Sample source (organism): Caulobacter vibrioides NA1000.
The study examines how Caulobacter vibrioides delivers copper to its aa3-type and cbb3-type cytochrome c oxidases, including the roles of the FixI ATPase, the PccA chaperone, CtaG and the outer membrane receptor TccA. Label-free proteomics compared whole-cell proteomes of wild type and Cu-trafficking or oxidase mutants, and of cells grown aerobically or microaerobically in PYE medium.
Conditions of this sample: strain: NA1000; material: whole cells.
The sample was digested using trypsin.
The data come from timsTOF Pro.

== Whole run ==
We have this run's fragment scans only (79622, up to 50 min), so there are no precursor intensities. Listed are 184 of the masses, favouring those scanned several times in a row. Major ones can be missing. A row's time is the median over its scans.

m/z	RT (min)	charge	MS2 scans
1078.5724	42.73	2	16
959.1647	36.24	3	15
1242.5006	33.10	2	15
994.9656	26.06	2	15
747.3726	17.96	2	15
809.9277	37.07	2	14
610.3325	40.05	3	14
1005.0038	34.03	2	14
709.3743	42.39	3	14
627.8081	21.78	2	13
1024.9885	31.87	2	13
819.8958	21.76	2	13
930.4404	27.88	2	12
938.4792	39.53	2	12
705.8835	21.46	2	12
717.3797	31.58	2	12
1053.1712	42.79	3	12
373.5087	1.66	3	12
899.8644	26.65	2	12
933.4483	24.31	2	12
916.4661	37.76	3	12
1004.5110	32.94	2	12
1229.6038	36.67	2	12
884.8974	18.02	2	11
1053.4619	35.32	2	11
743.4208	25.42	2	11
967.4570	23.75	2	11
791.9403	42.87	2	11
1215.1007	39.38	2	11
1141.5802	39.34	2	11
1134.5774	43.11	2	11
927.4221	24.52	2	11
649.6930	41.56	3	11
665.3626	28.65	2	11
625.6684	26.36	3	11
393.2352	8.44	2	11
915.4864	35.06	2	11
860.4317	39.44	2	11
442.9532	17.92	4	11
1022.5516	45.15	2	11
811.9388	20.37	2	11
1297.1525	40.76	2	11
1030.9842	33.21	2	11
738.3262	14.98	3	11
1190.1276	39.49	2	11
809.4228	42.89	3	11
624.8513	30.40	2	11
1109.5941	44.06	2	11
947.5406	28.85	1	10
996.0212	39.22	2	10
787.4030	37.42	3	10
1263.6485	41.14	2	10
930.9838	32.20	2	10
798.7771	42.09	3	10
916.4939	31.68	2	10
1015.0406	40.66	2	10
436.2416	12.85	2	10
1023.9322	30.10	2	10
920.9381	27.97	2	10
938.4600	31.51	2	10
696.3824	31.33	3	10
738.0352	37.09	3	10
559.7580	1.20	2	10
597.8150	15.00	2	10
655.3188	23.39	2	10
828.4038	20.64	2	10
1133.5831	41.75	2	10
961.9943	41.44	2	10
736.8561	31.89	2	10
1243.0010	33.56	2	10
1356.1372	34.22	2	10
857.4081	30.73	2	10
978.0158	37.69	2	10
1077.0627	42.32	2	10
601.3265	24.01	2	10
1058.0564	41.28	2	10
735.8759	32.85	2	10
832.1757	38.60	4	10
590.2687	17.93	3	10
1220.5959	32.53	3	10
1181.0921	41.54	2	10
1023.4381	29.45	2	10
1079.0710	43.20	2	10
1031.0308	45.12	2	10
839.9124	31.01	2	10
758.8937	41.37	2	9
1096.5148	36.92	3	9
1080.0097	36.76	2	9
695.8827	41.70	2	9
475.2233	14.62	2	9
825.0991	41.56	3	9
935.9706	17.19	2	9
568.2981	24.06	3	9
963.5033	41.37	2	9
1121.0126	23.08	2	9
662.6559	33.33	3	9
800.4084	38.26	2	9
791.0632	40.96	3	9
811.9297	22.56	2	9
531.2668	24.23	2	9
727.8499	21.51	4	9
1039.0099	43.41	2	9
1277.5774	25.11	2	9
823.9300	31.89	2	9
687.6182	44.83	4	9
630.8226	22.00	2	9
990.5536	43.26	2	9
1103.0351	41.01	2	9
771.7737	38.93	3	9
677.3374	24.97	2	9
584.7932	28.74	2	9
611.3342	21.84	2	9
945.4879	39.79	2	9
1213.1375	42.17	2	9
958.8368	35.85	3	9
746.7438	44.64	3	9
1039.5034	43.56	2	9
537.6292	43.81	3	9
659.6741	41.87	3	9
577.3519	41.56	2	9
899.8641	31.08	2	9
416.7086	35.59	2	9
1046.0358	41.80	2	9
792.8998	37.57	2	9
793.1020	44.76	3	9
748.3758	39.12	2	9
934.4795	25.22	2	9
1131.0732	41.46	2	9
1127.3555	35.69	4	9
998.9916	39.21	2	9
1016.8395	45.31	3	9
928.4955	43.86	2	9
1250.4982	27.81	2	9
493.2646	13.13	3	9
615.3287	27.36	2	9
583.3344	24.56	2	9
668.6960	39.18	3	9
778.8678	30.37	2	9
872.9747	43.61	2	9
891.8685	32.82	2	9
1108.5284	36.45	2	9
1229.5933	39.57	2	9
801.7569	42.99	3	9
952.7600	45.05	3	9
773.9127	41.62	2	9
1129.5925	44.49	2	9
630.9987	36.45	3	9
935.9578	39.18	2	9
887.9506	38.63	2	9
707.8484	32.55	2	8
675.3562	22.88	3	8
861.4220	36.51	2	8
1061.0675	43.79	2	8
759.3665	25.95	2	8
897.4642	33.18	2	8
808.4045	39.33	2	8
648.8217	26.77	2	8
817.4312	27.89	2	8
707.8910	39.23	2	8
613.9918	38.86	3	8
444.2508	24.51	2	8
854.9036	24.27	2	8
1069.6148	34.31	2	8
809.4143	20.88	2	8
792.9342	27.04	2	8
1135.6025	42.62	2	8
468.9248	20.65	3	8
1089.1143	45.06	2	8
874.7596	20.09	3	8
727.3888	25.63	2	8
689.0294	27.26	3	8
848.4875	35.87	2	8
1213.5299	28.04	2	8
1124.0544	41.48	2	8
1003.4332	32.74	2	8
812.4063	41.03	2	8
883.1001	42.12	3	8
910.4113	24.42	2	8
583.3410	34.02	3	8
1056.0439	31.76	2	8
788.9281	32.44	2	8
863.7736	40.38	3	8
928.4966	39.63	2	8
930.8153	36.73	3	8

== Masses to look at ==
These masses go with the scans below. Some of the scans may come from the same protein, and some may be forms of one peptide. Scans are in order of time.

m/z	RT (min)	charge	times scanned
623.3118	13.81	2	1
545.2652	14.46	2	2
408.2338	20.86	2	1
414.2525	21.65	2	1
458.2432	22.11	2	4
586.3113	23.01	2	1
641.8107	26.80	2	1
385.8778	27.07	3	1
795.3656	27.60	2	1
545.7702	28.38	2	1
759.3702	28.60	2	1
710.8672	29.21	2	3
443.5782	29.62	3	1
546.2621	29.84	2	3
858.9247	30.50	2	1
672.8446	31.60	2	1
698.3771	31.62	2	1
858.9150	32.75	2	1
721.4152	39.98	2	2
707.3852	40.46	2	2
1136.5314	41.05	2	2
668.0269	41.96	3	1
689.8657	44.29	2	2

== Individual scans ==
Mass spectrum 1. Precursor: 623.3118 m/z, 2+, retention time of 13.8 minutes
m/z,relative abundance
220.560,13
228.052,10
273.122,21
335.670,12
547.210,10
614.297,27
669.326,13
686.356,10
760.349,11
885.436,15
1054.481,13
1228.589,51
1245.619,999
Fragment assignments: 760.349 (y7), 686.356 (b6), 885.436 (b8), 273.122 (y2-NH3), 669.326 (b6-NH3), 1054.481 (b10-NH3), 614.297 (p-H2O++), 1245.619 (p)
Proposed sequence: RLSEAEQAADR (90%)
Protein: Transcription-repair-coupling factor (mfd, A0A0H3C9F5)

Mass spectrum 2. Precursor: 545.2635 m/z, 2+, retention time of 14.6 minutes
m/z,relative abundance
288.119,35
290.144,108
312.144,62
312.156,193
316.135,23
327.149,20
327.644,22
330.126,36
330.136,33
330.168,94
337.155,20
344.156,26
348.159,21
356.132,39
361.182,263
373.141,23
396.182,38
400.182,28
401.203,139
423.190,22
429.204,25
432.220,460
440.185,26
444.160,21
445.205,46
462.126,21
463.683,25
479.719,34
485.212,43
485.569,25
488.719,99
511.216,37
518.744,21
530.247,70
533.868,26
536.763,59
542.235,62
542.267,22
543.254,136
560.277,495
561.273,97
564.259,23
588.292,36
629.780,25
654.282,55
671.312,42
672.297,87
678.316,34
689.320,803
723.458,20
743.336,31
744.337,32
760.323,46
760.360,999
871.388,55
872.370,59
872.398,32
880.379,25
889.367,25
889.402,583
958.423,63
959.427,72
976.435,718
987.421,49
Fragment assignments: 290.144 (y2), 361.182 (y3), 432.220 (y4), 560.277 (y5), 689.320 (y6), 760.360 (y7), 889.402 (y8), 445.205 (y8++), 976.435 (y9), 488.719 (y9++), 330.168 (b3), 401.203 (b4), 530.247 (b5), 344.156 (y3-NH3), 542.267 (y5-H2O), 543.254 (y5-NH3), 671.312 (y6-H2O), 672.297 (y6-NH3), 743.336 (y7-NH3), 871.388 (y8-H2O), 872.370 (y8-NH3), 958.423 (y9-H2O), 479.719 (y9-H2O++), 312.156 (b3-H2O), 288.119 (internal SEA), 400.182 (internal AEQA), 872.398 (y8-H2O 13C), 959.427 (y9-H2O 13C)
Proposed sequence: LSEAEQAADR (99%)
Protein: Transcription-repair-coupling factor (mfd, A0A0H3C9F5)

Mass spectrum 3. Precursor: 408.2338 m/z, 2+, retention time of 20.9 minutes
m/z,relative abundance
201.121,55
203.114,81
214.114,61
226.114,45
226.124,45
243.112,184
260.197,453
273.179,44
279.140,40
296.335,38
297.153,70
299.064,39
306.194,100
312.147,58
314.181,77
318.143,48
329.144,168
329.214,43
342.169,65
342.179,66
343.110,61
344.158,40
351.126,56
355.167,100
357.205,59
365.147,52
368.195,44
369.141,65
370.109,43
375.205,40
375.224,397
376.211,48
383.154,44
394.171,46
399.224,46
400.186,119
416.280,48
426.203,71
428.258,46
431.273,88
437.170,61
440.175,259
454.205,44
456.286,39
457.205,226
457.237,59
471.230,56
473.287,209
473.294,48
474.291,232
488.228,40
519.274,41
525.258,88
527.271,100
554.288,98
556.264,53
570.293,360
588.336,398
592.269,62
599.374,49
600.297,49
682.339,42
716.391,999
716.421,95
Fragment assignments: 260.197 (y2), 375.224 (y3), 474.291 (y4), 588.336 (y5), 716.391 (y7), 342.179 (b4), 556.264 (b6), 456.286 (y4-H2O), 314.181 (a4), 399.224 (p-H2O++), 329.144 (internal NVD), 400.186 (internal ANVD)
Proposed sequence: VGANVDIK (99%)
Protein: Transcription-repair-coupling factor (mfd, A0A0H3C9F5)

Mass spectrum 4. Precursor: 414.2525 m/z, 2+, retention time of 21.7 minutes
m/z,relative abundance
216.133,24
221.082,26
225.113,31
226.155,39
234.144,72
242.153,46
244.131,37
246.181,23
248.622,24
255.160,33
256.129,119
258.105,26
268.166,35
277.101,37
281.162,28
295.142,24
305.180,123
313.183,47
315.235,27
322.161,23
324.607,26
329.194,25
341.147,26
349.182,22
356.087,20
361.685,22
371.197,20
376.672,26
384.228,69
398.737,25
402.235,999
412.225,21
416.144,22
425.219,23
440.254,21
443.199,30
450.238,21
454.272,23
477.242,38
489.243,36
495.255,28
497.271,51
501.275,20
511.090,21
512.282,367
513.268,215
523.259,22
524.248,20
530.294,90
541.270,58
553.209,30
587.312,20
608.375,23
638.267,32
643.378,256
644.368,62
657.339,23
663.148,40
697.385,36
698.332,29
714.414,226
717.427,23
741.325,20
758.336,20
Fragment assignments: 234.144 (y2), 305.180 (y3), 402.235 (y4), 530.294 (y5), 643.378 (y6), 714.414 (y7), 216.133 (y2-H2O), 384.228 (y4-H2O), 512.282 (y5-H2O), 513.268 (y5-NH3), 313.183 (y6-H2O++), 697.385 (y7-NH3), 256.129 (internal PAS)
Proposed sequence: LALQPASK (99%)
Protein: Conserved hypothetical membrane protein (CCNA_03532, A0A0H3CDJ6)

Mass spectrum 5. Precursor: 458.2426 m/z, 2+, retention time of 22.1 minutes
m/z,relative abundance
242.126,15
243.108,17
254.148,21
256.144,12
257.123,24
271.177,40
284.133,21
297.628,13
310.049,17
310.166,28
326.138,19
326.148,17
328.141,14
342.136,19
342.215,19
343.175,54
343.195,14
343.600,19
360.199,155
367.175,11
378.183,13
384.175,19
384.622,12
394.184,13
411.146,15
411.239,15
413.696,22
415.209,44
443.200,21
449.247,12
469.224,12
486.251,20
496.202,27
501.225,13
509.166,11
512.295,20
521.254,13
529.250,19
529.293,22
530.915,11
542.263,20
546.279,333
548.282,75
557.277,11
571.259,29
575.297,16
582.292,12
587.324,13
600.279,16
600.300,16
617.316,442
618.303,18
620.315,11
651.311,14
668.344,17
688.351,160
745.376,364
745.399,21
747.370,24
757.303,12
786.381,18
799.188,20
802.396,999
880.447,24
Fragment assignments: 360.199 (y3), 546.279 (y4), 617.316 (y5), 688.351 (y6), 745.376 (y7), 802.396 (y8), 343.175 (y3-NH3), 529.250 (y4-NH3), 257.123 (internal GGAA)
Proposed sequence: LGGAAWQGR (99%)
Protein: Transcription-repair-coupling factor (mfd, A0A0H3C9F5)

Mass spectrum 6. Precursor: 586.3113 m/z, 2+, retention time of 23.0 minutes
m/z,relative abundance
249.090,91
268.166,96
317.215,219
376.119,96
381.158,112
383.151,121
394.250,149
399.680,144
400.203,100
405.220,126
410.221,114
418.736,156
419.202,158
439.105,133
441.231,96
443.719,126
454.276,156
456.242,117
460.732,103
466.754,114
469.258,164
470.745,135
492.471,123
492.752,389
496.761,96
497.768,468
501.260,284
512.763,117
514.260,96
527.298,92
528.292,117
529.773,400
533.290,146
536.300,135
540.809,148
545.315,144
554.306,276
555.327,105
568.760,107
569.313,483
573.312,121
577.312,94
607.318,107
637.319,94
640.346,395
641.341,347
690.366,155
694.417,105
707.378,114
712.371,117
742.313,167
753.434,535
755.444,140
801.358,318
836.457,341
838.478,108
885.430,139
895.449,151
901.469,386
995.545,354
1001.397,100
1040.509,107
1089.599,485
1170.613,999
Fragment assignments: 317.215 (y3), 454.276 (y4), 569.313 (y5), 640.346 (y6), 753.434 (y7), 501.260 (y9++), 529.773 (y10++), 419.202 (b4), 492.752 (y9-NH3++), 1040.509 (y10-H2O), 514.260 (b5-H2O), 577.312 (p-H2O++), 381.158 (internal ADHG)
Proposed sequence: LGTM[Oxidation]LADHGLK (99%)
Protein: Transcription-repair-coupling factor (mfd, A0A0H3C9F5)

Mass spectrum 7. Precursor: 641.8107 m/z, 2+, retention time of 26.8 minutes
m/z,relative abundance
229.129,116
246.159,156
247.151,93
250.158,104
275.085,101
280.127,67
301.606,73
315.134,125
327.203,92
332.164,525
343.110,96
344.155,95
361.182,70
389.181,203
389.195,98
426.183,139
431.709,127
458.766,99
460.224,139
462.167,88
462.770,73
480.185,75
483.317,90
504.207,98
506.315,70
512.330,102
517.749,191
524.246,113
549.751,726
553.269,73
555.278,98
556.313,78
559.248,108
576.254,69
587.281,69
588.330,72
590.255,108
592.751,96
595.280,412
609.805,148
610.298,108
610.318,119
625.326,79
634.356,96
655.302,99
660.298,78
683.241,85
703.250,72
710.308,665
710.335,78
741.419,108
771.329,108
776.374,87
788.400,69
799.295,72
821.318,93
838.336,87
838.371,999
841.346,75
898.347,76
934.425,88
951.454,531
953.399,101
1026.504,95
Fragment assignments: 246.159 (y2), 361.182 (y3), 524.246 (y4), 595.280 (y5), 710.308 (y6), 838.371 (y7), 951.454 (y8), 549.751 (y9++), 332.164 (b3), 229.129 (y2-NH3), 344.155 (y3-NH3), 934.425 (y8-NH3), 517.749 (y9-CH4SO++), 576.254 (y10-H2O++), 609.805 (p-CH4SO++), 460.224 (internal AM[Oxidation]IQ)
Proposed sequence: LAM[Oxidation]IQDAYDAR (99%)
Protein: Transcription-repair-coupling factor (mfd, A0A0H3C9F5)

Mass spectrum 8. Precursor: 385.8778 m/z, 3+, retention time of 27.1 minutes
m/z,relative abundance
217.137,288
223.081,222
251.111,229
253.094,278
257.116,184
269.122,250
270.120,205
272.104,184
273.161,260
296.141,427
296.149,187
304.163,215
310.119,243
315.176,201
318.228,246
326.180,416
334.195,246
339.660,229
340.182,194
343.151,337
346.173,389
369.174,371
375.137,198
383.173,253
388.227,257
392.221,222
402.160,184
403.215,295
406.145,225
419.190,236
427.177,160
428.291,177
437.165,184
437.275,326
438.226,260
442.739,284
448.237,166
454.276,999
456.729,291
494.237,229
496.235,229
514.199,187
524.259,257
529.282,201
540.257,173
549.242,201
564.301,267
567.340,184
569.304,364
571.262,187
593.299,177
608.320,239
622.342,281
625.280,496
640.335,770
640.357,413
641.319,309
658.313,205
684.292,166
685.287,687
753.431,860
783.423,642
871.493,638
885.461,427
Relative to scan 6, the neutral mass is about 16.00 Da lighter. The peaks in common include that scan's y4, y5, y6 and y7.
Fragment assignments: 454.276 (y4), 569.304 (y5), 640.335 (y6), 753.431 (y7), 442.739 (y8++), 622.342 (y6-H2O)
Proposed sequence: LGTMLADHGLK (99%)
Protein: Transcription-repair-coupling factor (mfd, A0A0H3C9F5)

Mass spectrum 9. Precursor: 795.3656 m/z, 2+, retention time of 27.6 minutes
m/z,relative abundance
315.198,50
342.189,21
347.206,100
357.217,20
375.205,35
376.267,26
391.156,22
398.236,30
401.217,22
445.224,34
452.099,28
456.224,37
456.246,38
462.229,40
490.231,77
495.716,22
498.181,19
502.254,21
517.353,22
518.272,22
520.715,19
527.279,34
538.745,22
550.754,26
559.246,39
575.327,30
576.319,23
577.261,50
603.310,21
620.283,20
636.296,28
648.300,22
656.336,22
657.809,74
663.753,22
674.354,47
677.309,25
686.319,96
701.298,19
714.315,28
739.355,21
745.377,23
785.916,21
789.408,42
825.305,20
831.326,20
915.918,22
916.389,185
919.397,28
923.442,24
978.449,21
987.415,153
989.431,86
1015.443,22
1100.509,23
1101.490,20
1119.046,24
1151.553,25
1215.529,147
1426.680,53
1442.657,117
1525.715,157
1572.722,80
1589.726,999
Fragment assignments: 315.198 (y3), 462.229 (y4), 577.261 (y5), 714.315 (y6), 916.389 (y8), 987.415 (y9), 1100.509 (y10), 550.754 (y10++), 1215.529 (y11), 657.809 (y12++), 686.319 (y13++), 1442.657 (y14), 375.205 (b4), 490.231 (b5), 603.310 (b6), 674.354 (b7), 398.236 (y4-CH4SO), 559.246 (y5-H2O), 677.309 (y13-H2O++), 656.336 (b7-H2O), 347.206 (a4), 1589.726 (p)
Proposed sequence: FAGVDLASDHDM[Oxidation]PAK (99%)
Protein: Phosphohydrolase, MutT/nudix family protein (CCNA_02354, A0A0H3CBV5)

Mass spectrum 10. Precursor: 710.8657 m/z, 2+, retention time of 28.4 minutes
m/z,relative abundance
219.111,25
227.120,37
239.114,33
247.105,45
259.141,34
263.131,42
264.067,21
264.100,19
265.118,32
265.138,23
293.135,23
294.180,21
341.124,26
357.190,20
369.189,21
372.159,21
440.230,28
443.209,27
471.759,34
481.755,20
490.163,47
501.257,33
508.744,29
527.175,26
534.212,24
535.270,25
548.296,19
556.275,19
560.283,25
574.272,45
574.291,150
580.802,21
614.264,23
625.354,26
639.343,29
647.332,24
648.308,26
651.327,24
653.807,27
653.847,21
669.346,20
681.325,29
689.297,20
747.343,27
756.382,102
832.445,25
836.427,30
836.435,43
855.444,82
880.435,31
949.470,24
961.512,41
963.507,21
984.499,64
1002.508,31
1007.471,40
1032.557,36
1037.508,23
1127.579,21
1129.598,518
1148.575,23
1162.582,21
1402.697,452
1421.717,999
Fragment assignments: 294.180 (y2), 961.512 (y8), 1032.557 (y9), 1129.598 (y10), 372.159 (b3-NH3)
Proposed sequence: QYPAGEIRPDFK (90%)
Protein: Conserved hypothetical membrane protein (CCNA_03532, A0A0H3CDJ6)

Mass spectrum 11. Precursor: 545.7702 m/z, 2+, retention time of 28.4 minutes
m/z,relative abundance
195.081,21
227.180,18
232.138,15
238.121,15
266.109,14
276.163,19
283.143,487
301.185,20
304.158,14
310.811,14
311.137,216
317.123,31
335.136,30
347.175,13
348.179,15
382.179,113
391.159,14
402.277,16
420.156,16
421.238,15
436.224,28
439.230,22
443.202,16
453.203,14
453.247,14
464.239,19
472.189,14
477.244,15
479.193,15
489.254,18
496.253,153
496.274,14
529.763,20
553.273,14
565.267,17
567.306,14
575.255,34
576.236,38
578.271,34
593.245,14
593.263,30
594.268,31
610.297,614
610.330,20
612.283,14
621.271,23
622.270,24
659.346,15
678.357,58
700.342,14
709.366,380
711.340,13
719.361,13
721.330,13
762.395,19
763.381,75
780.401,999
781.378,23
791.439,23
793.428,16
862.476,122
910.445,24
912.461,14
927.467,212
Fragment assignments: 276.163 (y2), 439.230 (y3), 496.253 (y4), 610.297 (y5), 709.366 (y6), 780.401 (y7), 927.467 (y8), 464.239 (y8++), 311.137 (b2), 382.179 (b3), 593.263 (y5-NH3), 762.395 (y7-H2O), 763.381 (y7-NH3), 910.445 (y8-NH3), 578.271 (b5-NH3), 283.143 (a2), 335.136 (internal NGY)
Proposed sequence: YFAVNGYTR (99%)
Protein: Transcription-repair-coupling factor (mfd, A0A0H3C9F5)

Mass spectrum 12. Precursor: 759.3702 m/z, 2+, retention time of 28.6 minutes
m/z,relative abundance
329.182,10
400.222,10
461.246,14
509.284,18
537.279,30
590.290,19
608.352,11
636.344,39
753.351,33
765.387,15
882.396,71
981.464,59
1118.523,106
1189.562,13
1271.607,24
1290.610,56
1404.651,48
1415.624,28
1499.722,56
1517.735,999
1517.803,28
Fragment assignments: none made
Proposed sequence: no confident match

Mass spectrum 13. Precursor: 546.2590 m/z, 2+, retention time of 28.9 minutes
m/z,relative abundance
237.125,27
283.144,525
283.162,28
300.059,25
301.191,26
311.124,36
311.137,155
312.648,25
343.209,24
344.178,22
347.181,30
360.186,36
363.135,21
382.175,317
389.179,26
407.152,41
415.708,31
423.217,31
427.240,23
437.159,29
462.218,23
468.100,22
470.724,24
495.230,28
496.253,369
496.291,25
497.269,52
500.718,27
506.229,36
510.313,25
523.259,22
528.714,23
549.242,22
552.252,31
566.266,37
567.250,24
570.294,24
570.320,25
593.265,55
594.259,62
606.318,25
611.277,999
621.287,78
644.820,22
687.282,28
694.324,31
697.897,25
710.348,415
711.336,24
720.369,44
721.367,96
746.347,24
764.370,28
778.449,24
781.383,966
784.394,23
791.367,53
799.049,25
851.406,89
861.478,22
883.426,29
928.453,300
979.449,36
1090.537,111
Relative to scan 11, the neutral mass is about 0.98 Da heavier. The peaks in common include scan 11's b2, b3 and y4. Moved by the same mass: that scan's y5 to 611.277, y6 to 710.348, y7 to 781.383, y8 to 928.453.
Fragment assignments: 496.253 (y4), 611.277 (y5), 710.348 (y6), 781.383 (y7), 928.453 (y8), 311.137 (b2), 382.175 (b3), 593.265 (y5-H2O), 283.144 (a2)
Proposed sequence: YFAVN[Deamidated]GYTR (99%)
Protein: Transcription-repair-coupling factor (mfd, A0A0H3C9F5)

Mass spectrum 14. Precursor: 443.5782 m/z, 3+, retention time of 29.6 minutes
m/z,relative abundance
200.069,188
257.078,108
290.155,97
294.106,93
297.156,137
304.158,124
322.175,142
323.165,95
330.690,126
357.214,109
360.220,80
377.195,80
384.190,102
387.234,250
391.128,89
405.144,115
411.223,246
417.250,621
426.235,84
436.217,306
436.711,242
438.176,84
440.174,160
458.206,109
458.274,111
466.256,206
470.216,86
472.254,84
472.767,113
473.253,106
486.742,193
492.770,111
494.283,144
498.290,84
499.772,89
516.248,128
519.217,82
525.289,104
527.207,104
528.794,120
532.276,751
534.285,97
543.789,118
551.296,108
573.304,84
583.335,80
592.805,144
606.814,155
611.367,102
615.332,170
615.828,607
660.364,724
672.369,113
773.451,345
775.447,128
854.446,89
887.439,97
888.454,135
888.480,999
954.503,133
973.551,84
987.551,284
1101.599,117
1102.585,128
Relative to scan 3, the neutral mass is about 513.26 Da heavier. Shifted by that mass: scan 3's y2 to 773.451 (y6 here), y3 to 888.480 (y7 here), y4 to 987.551 (y8 here), y5 to 1101.599 (y9 here).
Fragment assignments: 304.158 (y2), 417.250 (y3), 532.276 (y4), 660.364 (y5), 330.690 (y5++), 773.451 (y6), 387.234 (y6++), 888.480 (y7), 987.551 (y8), 494.283 (y8++), 1101.599 (y9), 551.296 (y9++), 615.332 (y11++), 322.175 (y5-NH3++), 606.814 (y11-NH3++), 357.214 (internal DIK)
Proposed sequence: VGANVDIKDLER (99%)
Protein: Transcription-repair-coupling factor (mfd, A0A0H3C9F5)

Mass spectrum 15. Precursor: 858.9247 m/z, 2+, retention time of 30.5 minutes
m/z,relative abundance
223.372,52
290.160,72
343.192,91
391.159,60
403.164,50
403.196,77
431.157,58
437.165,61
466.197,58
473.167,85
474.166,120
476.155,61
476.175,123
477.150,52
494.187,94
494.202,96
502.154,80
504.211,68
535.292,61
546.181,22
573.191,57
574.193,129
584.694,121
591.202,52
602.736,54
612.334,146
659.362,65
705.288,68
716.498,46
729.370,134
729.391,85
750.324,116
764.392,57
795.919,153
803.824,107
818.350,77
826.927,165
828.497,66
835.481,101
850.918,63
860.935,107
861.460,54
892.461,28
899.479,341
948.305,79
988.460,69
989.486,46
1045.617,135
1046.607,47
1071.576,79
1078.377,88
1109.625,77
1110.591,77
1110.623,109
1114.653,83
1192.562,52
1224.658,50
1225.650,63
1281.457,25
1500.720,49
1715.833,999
Fragment assignments: 729.370 (y6), 899.479 (y8), 1109.625 (y10), 612.334 (y11++), 729.391 (y13++), 494.187 (b5), 705.288 (b7), 988.460 (b10), 835.481 (y8-CH4SO), 1045.617 (y10-CH4SO), 764.392 (y14-NH3++), 476.175 (b5-H2O), 591.202 (b6-NH3), 466.197 (a5), 826.927 (p-CH4SO++), 437.165 (internal DSYA)
Proposed sequence: GDSYANPLGLM[Oxidation]QHVAK (90%)
Protein: Transcription-repair-coupling factor (mfd, A0A0H3C9F5)

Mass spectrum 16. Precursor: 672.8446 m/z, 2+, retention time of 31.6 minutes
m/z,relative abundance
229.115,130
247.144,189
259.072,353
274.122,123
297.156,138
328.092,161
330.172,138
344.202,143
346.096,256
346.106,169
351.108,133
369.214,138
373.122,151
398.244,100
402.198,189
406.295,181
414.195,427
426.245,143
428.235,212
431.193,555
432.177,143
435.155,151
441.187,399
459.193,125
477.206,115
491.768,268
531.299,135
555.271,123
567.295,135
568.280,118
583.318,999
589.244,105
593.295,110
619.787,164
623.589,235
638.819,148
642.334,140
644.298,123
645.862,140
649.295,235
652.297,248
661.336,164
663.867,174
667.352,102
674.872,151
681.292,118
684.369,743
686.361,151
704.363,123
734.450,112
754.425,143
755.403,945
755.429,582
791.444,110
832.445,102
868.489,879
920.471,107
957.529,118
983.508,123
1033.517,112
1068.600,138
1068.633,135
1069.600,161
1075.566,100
Fragment assignments: 583.318 (y5), 684.369 (y6), 755.403 (y7), 868.489 (y8), 1068.600 (y10), 477.206 (b4), 661.336 (b6), 667.352 (y6-NH3), 259.072 (b2-H2O), 346.106 (b3-H2O), 459.193 (b4-H2O), 1069.600 (y10 13C)
Proposed sequence: EM[Oxidation]SIIATPPVDR (90%)
Protein: Transcription-repair-coupling factor (mfd, A0A0H3C9F5)

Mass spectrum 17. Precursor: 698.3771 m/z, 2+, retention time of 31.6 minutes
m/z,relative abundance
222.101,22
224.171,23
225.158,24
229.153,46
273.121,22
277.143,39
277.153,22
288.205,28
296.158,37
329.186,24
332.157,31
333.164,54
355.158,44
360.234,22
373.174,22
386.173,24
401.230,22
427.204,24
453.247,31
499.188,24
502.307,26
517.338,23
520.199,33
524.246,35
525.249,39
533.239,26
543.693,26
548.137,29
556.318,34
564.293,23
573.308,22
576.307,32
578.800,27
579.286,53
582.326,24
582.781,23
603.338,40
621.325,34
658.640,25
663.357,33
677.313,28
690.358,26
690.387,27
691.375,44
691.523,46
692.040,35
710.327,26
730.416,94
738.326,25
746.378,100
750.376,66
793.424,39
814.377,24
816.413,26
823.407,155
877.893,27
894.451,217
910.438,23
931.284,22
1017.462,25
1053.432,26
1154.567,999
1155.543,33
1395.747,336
Fragment assignments: 823.407 (y7), 894.451 (y8), 1154.567 (y10), 502.307 (b4), 793.424 (b7), 225.158 (b2-NH3), 556.318 (b5-NH3), 1395.747 (p), 738.326 (internal PYAGYW)
Proposed sequence: KIPYAGYWQAAK (90%)
Protein: Transcription-repair-coupling factor (mfd, A0A0H3C9F5)

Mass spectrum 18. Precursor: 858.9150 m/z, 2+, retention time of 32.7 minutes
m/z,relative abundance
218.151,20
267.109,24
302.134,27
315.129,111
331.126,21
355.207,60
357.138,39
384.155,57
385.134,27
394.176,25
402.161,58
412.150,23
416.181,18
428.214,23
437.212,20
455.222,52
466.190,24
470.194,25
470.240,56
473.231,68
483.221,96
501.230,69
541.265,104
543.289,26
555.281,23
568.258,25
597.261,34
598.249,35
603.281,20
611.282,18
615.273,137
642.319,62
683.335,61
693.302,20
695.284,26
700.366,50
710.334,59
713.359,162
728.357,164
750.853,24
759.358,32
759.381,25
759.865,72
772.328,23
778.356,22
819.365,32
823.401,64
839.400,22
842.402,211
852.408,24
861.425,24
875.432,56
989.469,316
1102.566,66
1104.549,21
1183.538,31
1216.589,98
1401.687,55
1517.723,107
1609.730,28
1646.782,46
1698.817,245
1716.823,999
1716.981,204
Fragment assignments: 218.151 (y2), 355.207 (y3), 470.240 (y4), 541.265 (y5), 642.319 (y6), 713.359 (y7), 842.402 (y8), 989.469 (y9), 1102.566 (y10), 1216.589 (y11), 1517.723 (y14), 759.358 (y14++), 823.401 (y15++), 315.129 (b3), 402.161 (b4), 501.230 (b5), 615.273 (b6), 728.357 (b7), 875.432 (b8), 750.853 (y14-NH3++), 384.155 (b4-H2O), 385.134 (b4-NH3), 483.221 (b5-H2O), 597.261 (b6-H2O), 598.249 (b6-NH3), 710.334 (b7-H2O), 700.366 (a7), 1716.823 (p), 302.134 (internal DSV), 331.126 (internal QDS), 416.181 (internal DSVN)
Proposed sequence: AQDSVNLFEATADHAK (99%)
Protein: Transcription-repair-coupling factor (mfd, A0A0H3C9F5)

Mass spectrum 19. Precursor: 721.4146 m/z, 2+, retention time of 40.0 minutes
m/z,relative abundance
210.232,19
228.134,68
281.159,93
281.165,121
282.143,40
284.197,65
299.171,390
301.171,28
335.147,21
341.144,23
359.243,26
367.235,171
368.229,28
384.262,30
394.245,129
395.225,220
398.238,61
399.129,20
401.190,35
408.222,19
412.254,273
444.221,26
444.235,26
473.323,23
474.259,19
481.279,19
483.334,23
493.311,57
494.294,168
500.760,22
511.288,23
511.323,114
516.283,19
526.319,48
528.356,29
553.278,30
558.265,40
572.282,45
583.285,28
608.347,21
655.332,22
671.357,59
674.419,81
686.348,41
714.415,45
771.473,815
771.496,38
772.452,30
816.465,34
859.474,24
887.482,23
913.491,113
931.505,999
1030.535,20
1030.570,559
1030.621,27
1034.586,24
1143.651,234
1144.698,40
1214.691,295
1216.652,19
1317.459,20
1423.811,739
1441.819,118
Fragment assignments: 359.243 (y3), 674.419 (y6), 771.473 (y7), 931.505 (y8), 1030.570 (y9), 1143.651 (y10), 1214.691 (y11), 228.134 (b2), 299.171 (b3), 412.254 (b4), 511.323 (b5), 671.357 (b6), 913.491 (y8-H2O), 281.159 (b3-H2O), 282.143 (b3-NH3), 394.245 (b4-H2O), 395.225 (b4-NH3), 493.311 (b5-H2O), 494.294 (b5-NH3), 384.262 (a4), 1441.819 (p), 284.197 (internal VAI), 526.319 (internal PTTLL)
Proposed sequence: QVAIVC[Carbamidomethyl]PTTLLAR (99%)
Protein: Transcription-repair-coupling factor (mfd, A0A0H3C9F5)

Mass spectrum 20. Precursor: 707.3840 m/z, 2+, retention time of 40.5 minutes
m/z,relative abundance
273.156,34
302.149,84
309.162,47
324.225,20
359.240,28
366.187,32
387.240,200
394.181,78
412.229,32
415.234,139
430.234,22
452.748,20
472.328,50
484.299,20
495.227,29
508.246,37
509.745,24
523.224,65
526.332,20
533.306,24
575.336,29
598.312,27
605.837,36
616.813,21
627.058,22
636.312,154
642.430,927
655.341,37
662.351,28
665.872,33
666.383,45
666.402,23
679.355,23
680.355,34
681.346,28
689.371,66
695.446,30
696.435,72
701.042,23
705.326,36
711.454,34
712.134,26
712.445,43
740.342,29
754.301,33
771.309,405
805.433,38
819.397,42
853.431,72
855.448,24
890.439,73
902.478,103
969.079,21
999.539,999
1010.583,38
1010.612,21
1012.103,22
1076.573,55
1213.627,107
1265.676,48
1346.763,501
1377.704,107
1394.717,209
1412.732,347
Fragment assignments: 575.336 (y5), 805.433 (y7), 902.478 (y8), 999.539 (y9), 302.149 (b3), 415.234 (b4), 387.240 (a4)
Proposed sequence: FGPLPPETDSLLK (90%)
Protein: Transcription-repair-coupling factor (mfd, A0A0H3C9F5)

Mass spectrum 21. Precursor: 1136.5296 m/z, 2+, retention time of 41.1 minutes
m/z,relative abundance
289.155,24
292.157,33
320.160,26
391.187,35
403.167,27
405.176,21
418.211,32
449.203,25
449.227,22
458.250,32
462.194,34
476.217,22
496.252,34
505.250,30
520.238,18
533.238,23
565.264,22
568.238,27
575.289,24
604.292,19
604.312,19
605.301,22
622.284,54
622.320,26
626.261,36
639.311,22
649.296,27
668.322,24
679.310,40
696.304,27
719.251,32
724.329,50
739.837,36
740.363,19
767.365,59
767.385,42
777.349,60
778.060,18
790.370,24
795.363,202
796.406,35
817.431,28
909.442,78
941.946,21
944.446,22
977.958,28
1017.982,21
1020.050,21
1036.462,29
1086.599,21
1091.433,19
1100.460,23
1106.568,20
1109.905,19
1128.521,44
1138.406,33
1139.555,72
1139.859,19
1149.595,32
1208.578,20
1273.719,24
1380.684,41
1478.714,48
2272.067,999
Fragment assignments: 418.211 (y4), 604.312 (y6), 909.442 (y9), 1208.578 (y12), 320.160 (b3), 520.238 (b5), 724.329 (b7), 795.363 (b8), 1017.982 (y21-NH3++), 649.296 (b6-H2O), 777.349 (b8-H2O)
Proposed sequence: GYVAEFGAPGDDALYAAVSEGGR (90%)
Protein: Transcription-repair-coupling factor (mfd, A0A0H3C9F5)

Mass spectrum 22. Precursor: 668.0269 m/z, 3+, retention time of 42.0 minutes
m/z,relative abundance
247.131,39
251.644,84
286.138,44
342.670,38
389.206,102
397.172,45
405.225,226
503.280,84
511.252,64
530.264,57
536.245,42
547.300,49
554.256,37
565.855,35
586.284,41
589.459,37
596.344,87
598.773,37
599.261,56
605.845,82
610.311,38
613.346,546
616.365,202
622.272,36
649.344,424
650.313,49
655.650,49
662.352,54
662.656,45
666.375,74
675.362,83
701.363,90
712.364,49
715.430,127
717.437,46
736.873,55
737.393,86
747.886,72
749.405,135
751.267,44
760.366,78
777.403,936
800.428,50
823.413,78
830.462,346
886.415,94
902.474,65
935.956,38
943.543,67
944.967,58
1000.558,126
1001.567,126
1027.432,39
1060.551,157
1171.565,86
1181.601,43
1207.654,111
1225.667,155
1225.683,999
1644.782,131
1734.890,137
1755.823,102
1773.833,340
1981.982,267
Fragment assignments: 503.280 (y5), 616.365 (y6), 715.430 (y7), 830.462 (y8), 943.543 (y9), 1000.558 (y10), 1225.683 (y12), 613.346 (y12++), 405.225 (b3), 251.644 (b4++), 649.344 (b5), 777.403 (b6), 389.206 (b6++), 530.264 (b9++), 1207.654 (y12-H2O), 760.366 (b6-NH3), 749.405 (a6), 662.352 (p-NH3+++), 286.138 (internal GLD), 511.252 (internal PQGLD), 1001.567 (y10 13C)
Proposed sequence: RFTPFQPQGLDVIDLGAK (99%)
Protein: Transcription-repair-coupling factor (mfd, A0A0H3C9F5)

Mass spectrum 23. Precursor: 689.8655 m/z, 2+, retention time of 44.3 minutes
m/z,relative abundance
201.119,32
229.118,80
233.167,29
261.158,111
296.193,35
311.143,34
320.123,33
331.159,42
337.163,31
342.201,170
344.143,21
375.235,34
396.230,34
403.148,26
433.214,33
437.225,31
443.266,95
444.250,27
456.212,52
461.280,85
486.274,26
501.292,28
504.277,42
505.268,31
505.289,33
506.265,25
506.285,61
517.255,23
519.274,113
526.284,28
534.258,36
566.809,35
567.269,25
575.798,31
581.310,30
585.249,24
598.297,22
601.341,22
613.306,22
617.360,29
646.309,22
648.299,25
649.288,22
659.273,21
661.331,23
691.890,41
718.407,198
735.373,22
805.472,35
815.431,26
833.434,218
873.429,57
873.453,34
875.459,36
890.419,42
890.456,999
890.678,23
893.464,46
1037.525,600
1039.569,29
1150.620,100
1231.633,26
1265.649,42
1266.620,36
Fragment assignments: 375.235 (y3), 504.277 (y4), 617.360 (y5), 718.407 (y6), 833.434 (y7), 890.456 (y8), 1037.525 (y9), 1150.620 (y10), 1265.649 (y11), 229.118 (b2), 342.201 (b3), 875.459 (b8), 486.274 (y4-H2O), 815.431 (y7-H2O), 873.429 (y8-NH3), 437.225 (y8-NH3++), 566.809 (y10-H2O++), 233.167 (internal LF-CO), 261.158 (internal LF), 320.123 (internal FGD)
Proposed sequence: LDLFGDTLESIR (99%)
Protein: Transcription-repair-coupling factor (mfd, A0A0H3C9F5)

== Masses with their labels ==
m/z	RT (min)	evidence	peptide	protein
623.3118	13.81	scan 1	RLSEAEQAADR	mfd
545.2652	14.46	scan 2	LSEAEQAADR	mfd
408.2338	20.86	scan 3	VGANVDIK	mfd
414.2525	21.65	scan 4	LALQPASK	Conserved hypothetical membrane protein (A0A0H3CDJ6)
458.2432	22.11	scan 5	LGGAAWQGR	mfd
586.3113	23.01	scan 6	LGTM[Oxidation]LADHGLK	mfd
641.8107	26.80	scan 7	LAM[Oxidation]IQDAYDAR	mfd
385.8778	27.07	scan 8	LGTMLADHGLK	mfd
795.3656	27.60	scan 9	FAGVDLASDHDM[Oxidation]PAK	Phosphohydrolase, MutT/nudix family protein (A0A0H3CBV5)
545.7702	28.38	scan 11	YFAVNGYTR	mfd
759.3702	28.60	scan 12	no label	-
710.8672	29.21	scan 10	QYPAGEIRPDFK	Conserved hypothetical membrane protein (A0A0H3CDJ6)
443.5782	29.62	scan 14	VGANVDIKDLER	mfd
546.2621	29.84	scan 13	YFAVN[Deamidated]GYTR	mfd
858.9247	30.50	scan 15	GDSYANPLGLM[Oxidation]QHVAK	mfd
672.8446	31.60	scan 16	EM[Oxidation]SIIATPPVDR	mfd
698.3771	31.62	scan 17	KIPYAGYWQAAK	mfd
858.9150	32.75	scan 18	AQDSVNLFEATADHAK	mfd
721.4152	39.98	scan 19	QVAIVC[Carbamidomethyl]PTTLLAR	mfd
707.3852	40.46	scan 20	FGPLPPETDSLLK	mfd
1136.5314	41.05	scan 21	GYVAEFGAPGDDALYAAVSEGGR	mfd
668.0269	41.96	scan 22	RFTPFQPQGLDVIDLGAK	mfd
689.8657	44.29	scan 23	LDLFGDTLESIR	mfd

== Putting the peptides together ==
- Scans 1, 2, 3, 5, 6, 7, 8, 11, 13, 14, 15, 16, 17, 18, 19, 20, 21, 22 and 23: 17 peptides of Transcription-repair-coupling factor (mfd, A0A0H3C9F5). These scans cover residues 135-155, 185-196, 233-255, 297-307, 342-359, 369-384, 406-428, 551-559, 657-669, 778-789, 1036-1046, 1057-1069 and 1098-1113 of its 1155 residues.
- Scans 4 and 10: 2 peptides of Conserved hypothetical membrane protein (CCNA_03532, A0A0H3CDJ6). These scans cover residues 442-453 and 564-571 of its 582 residues.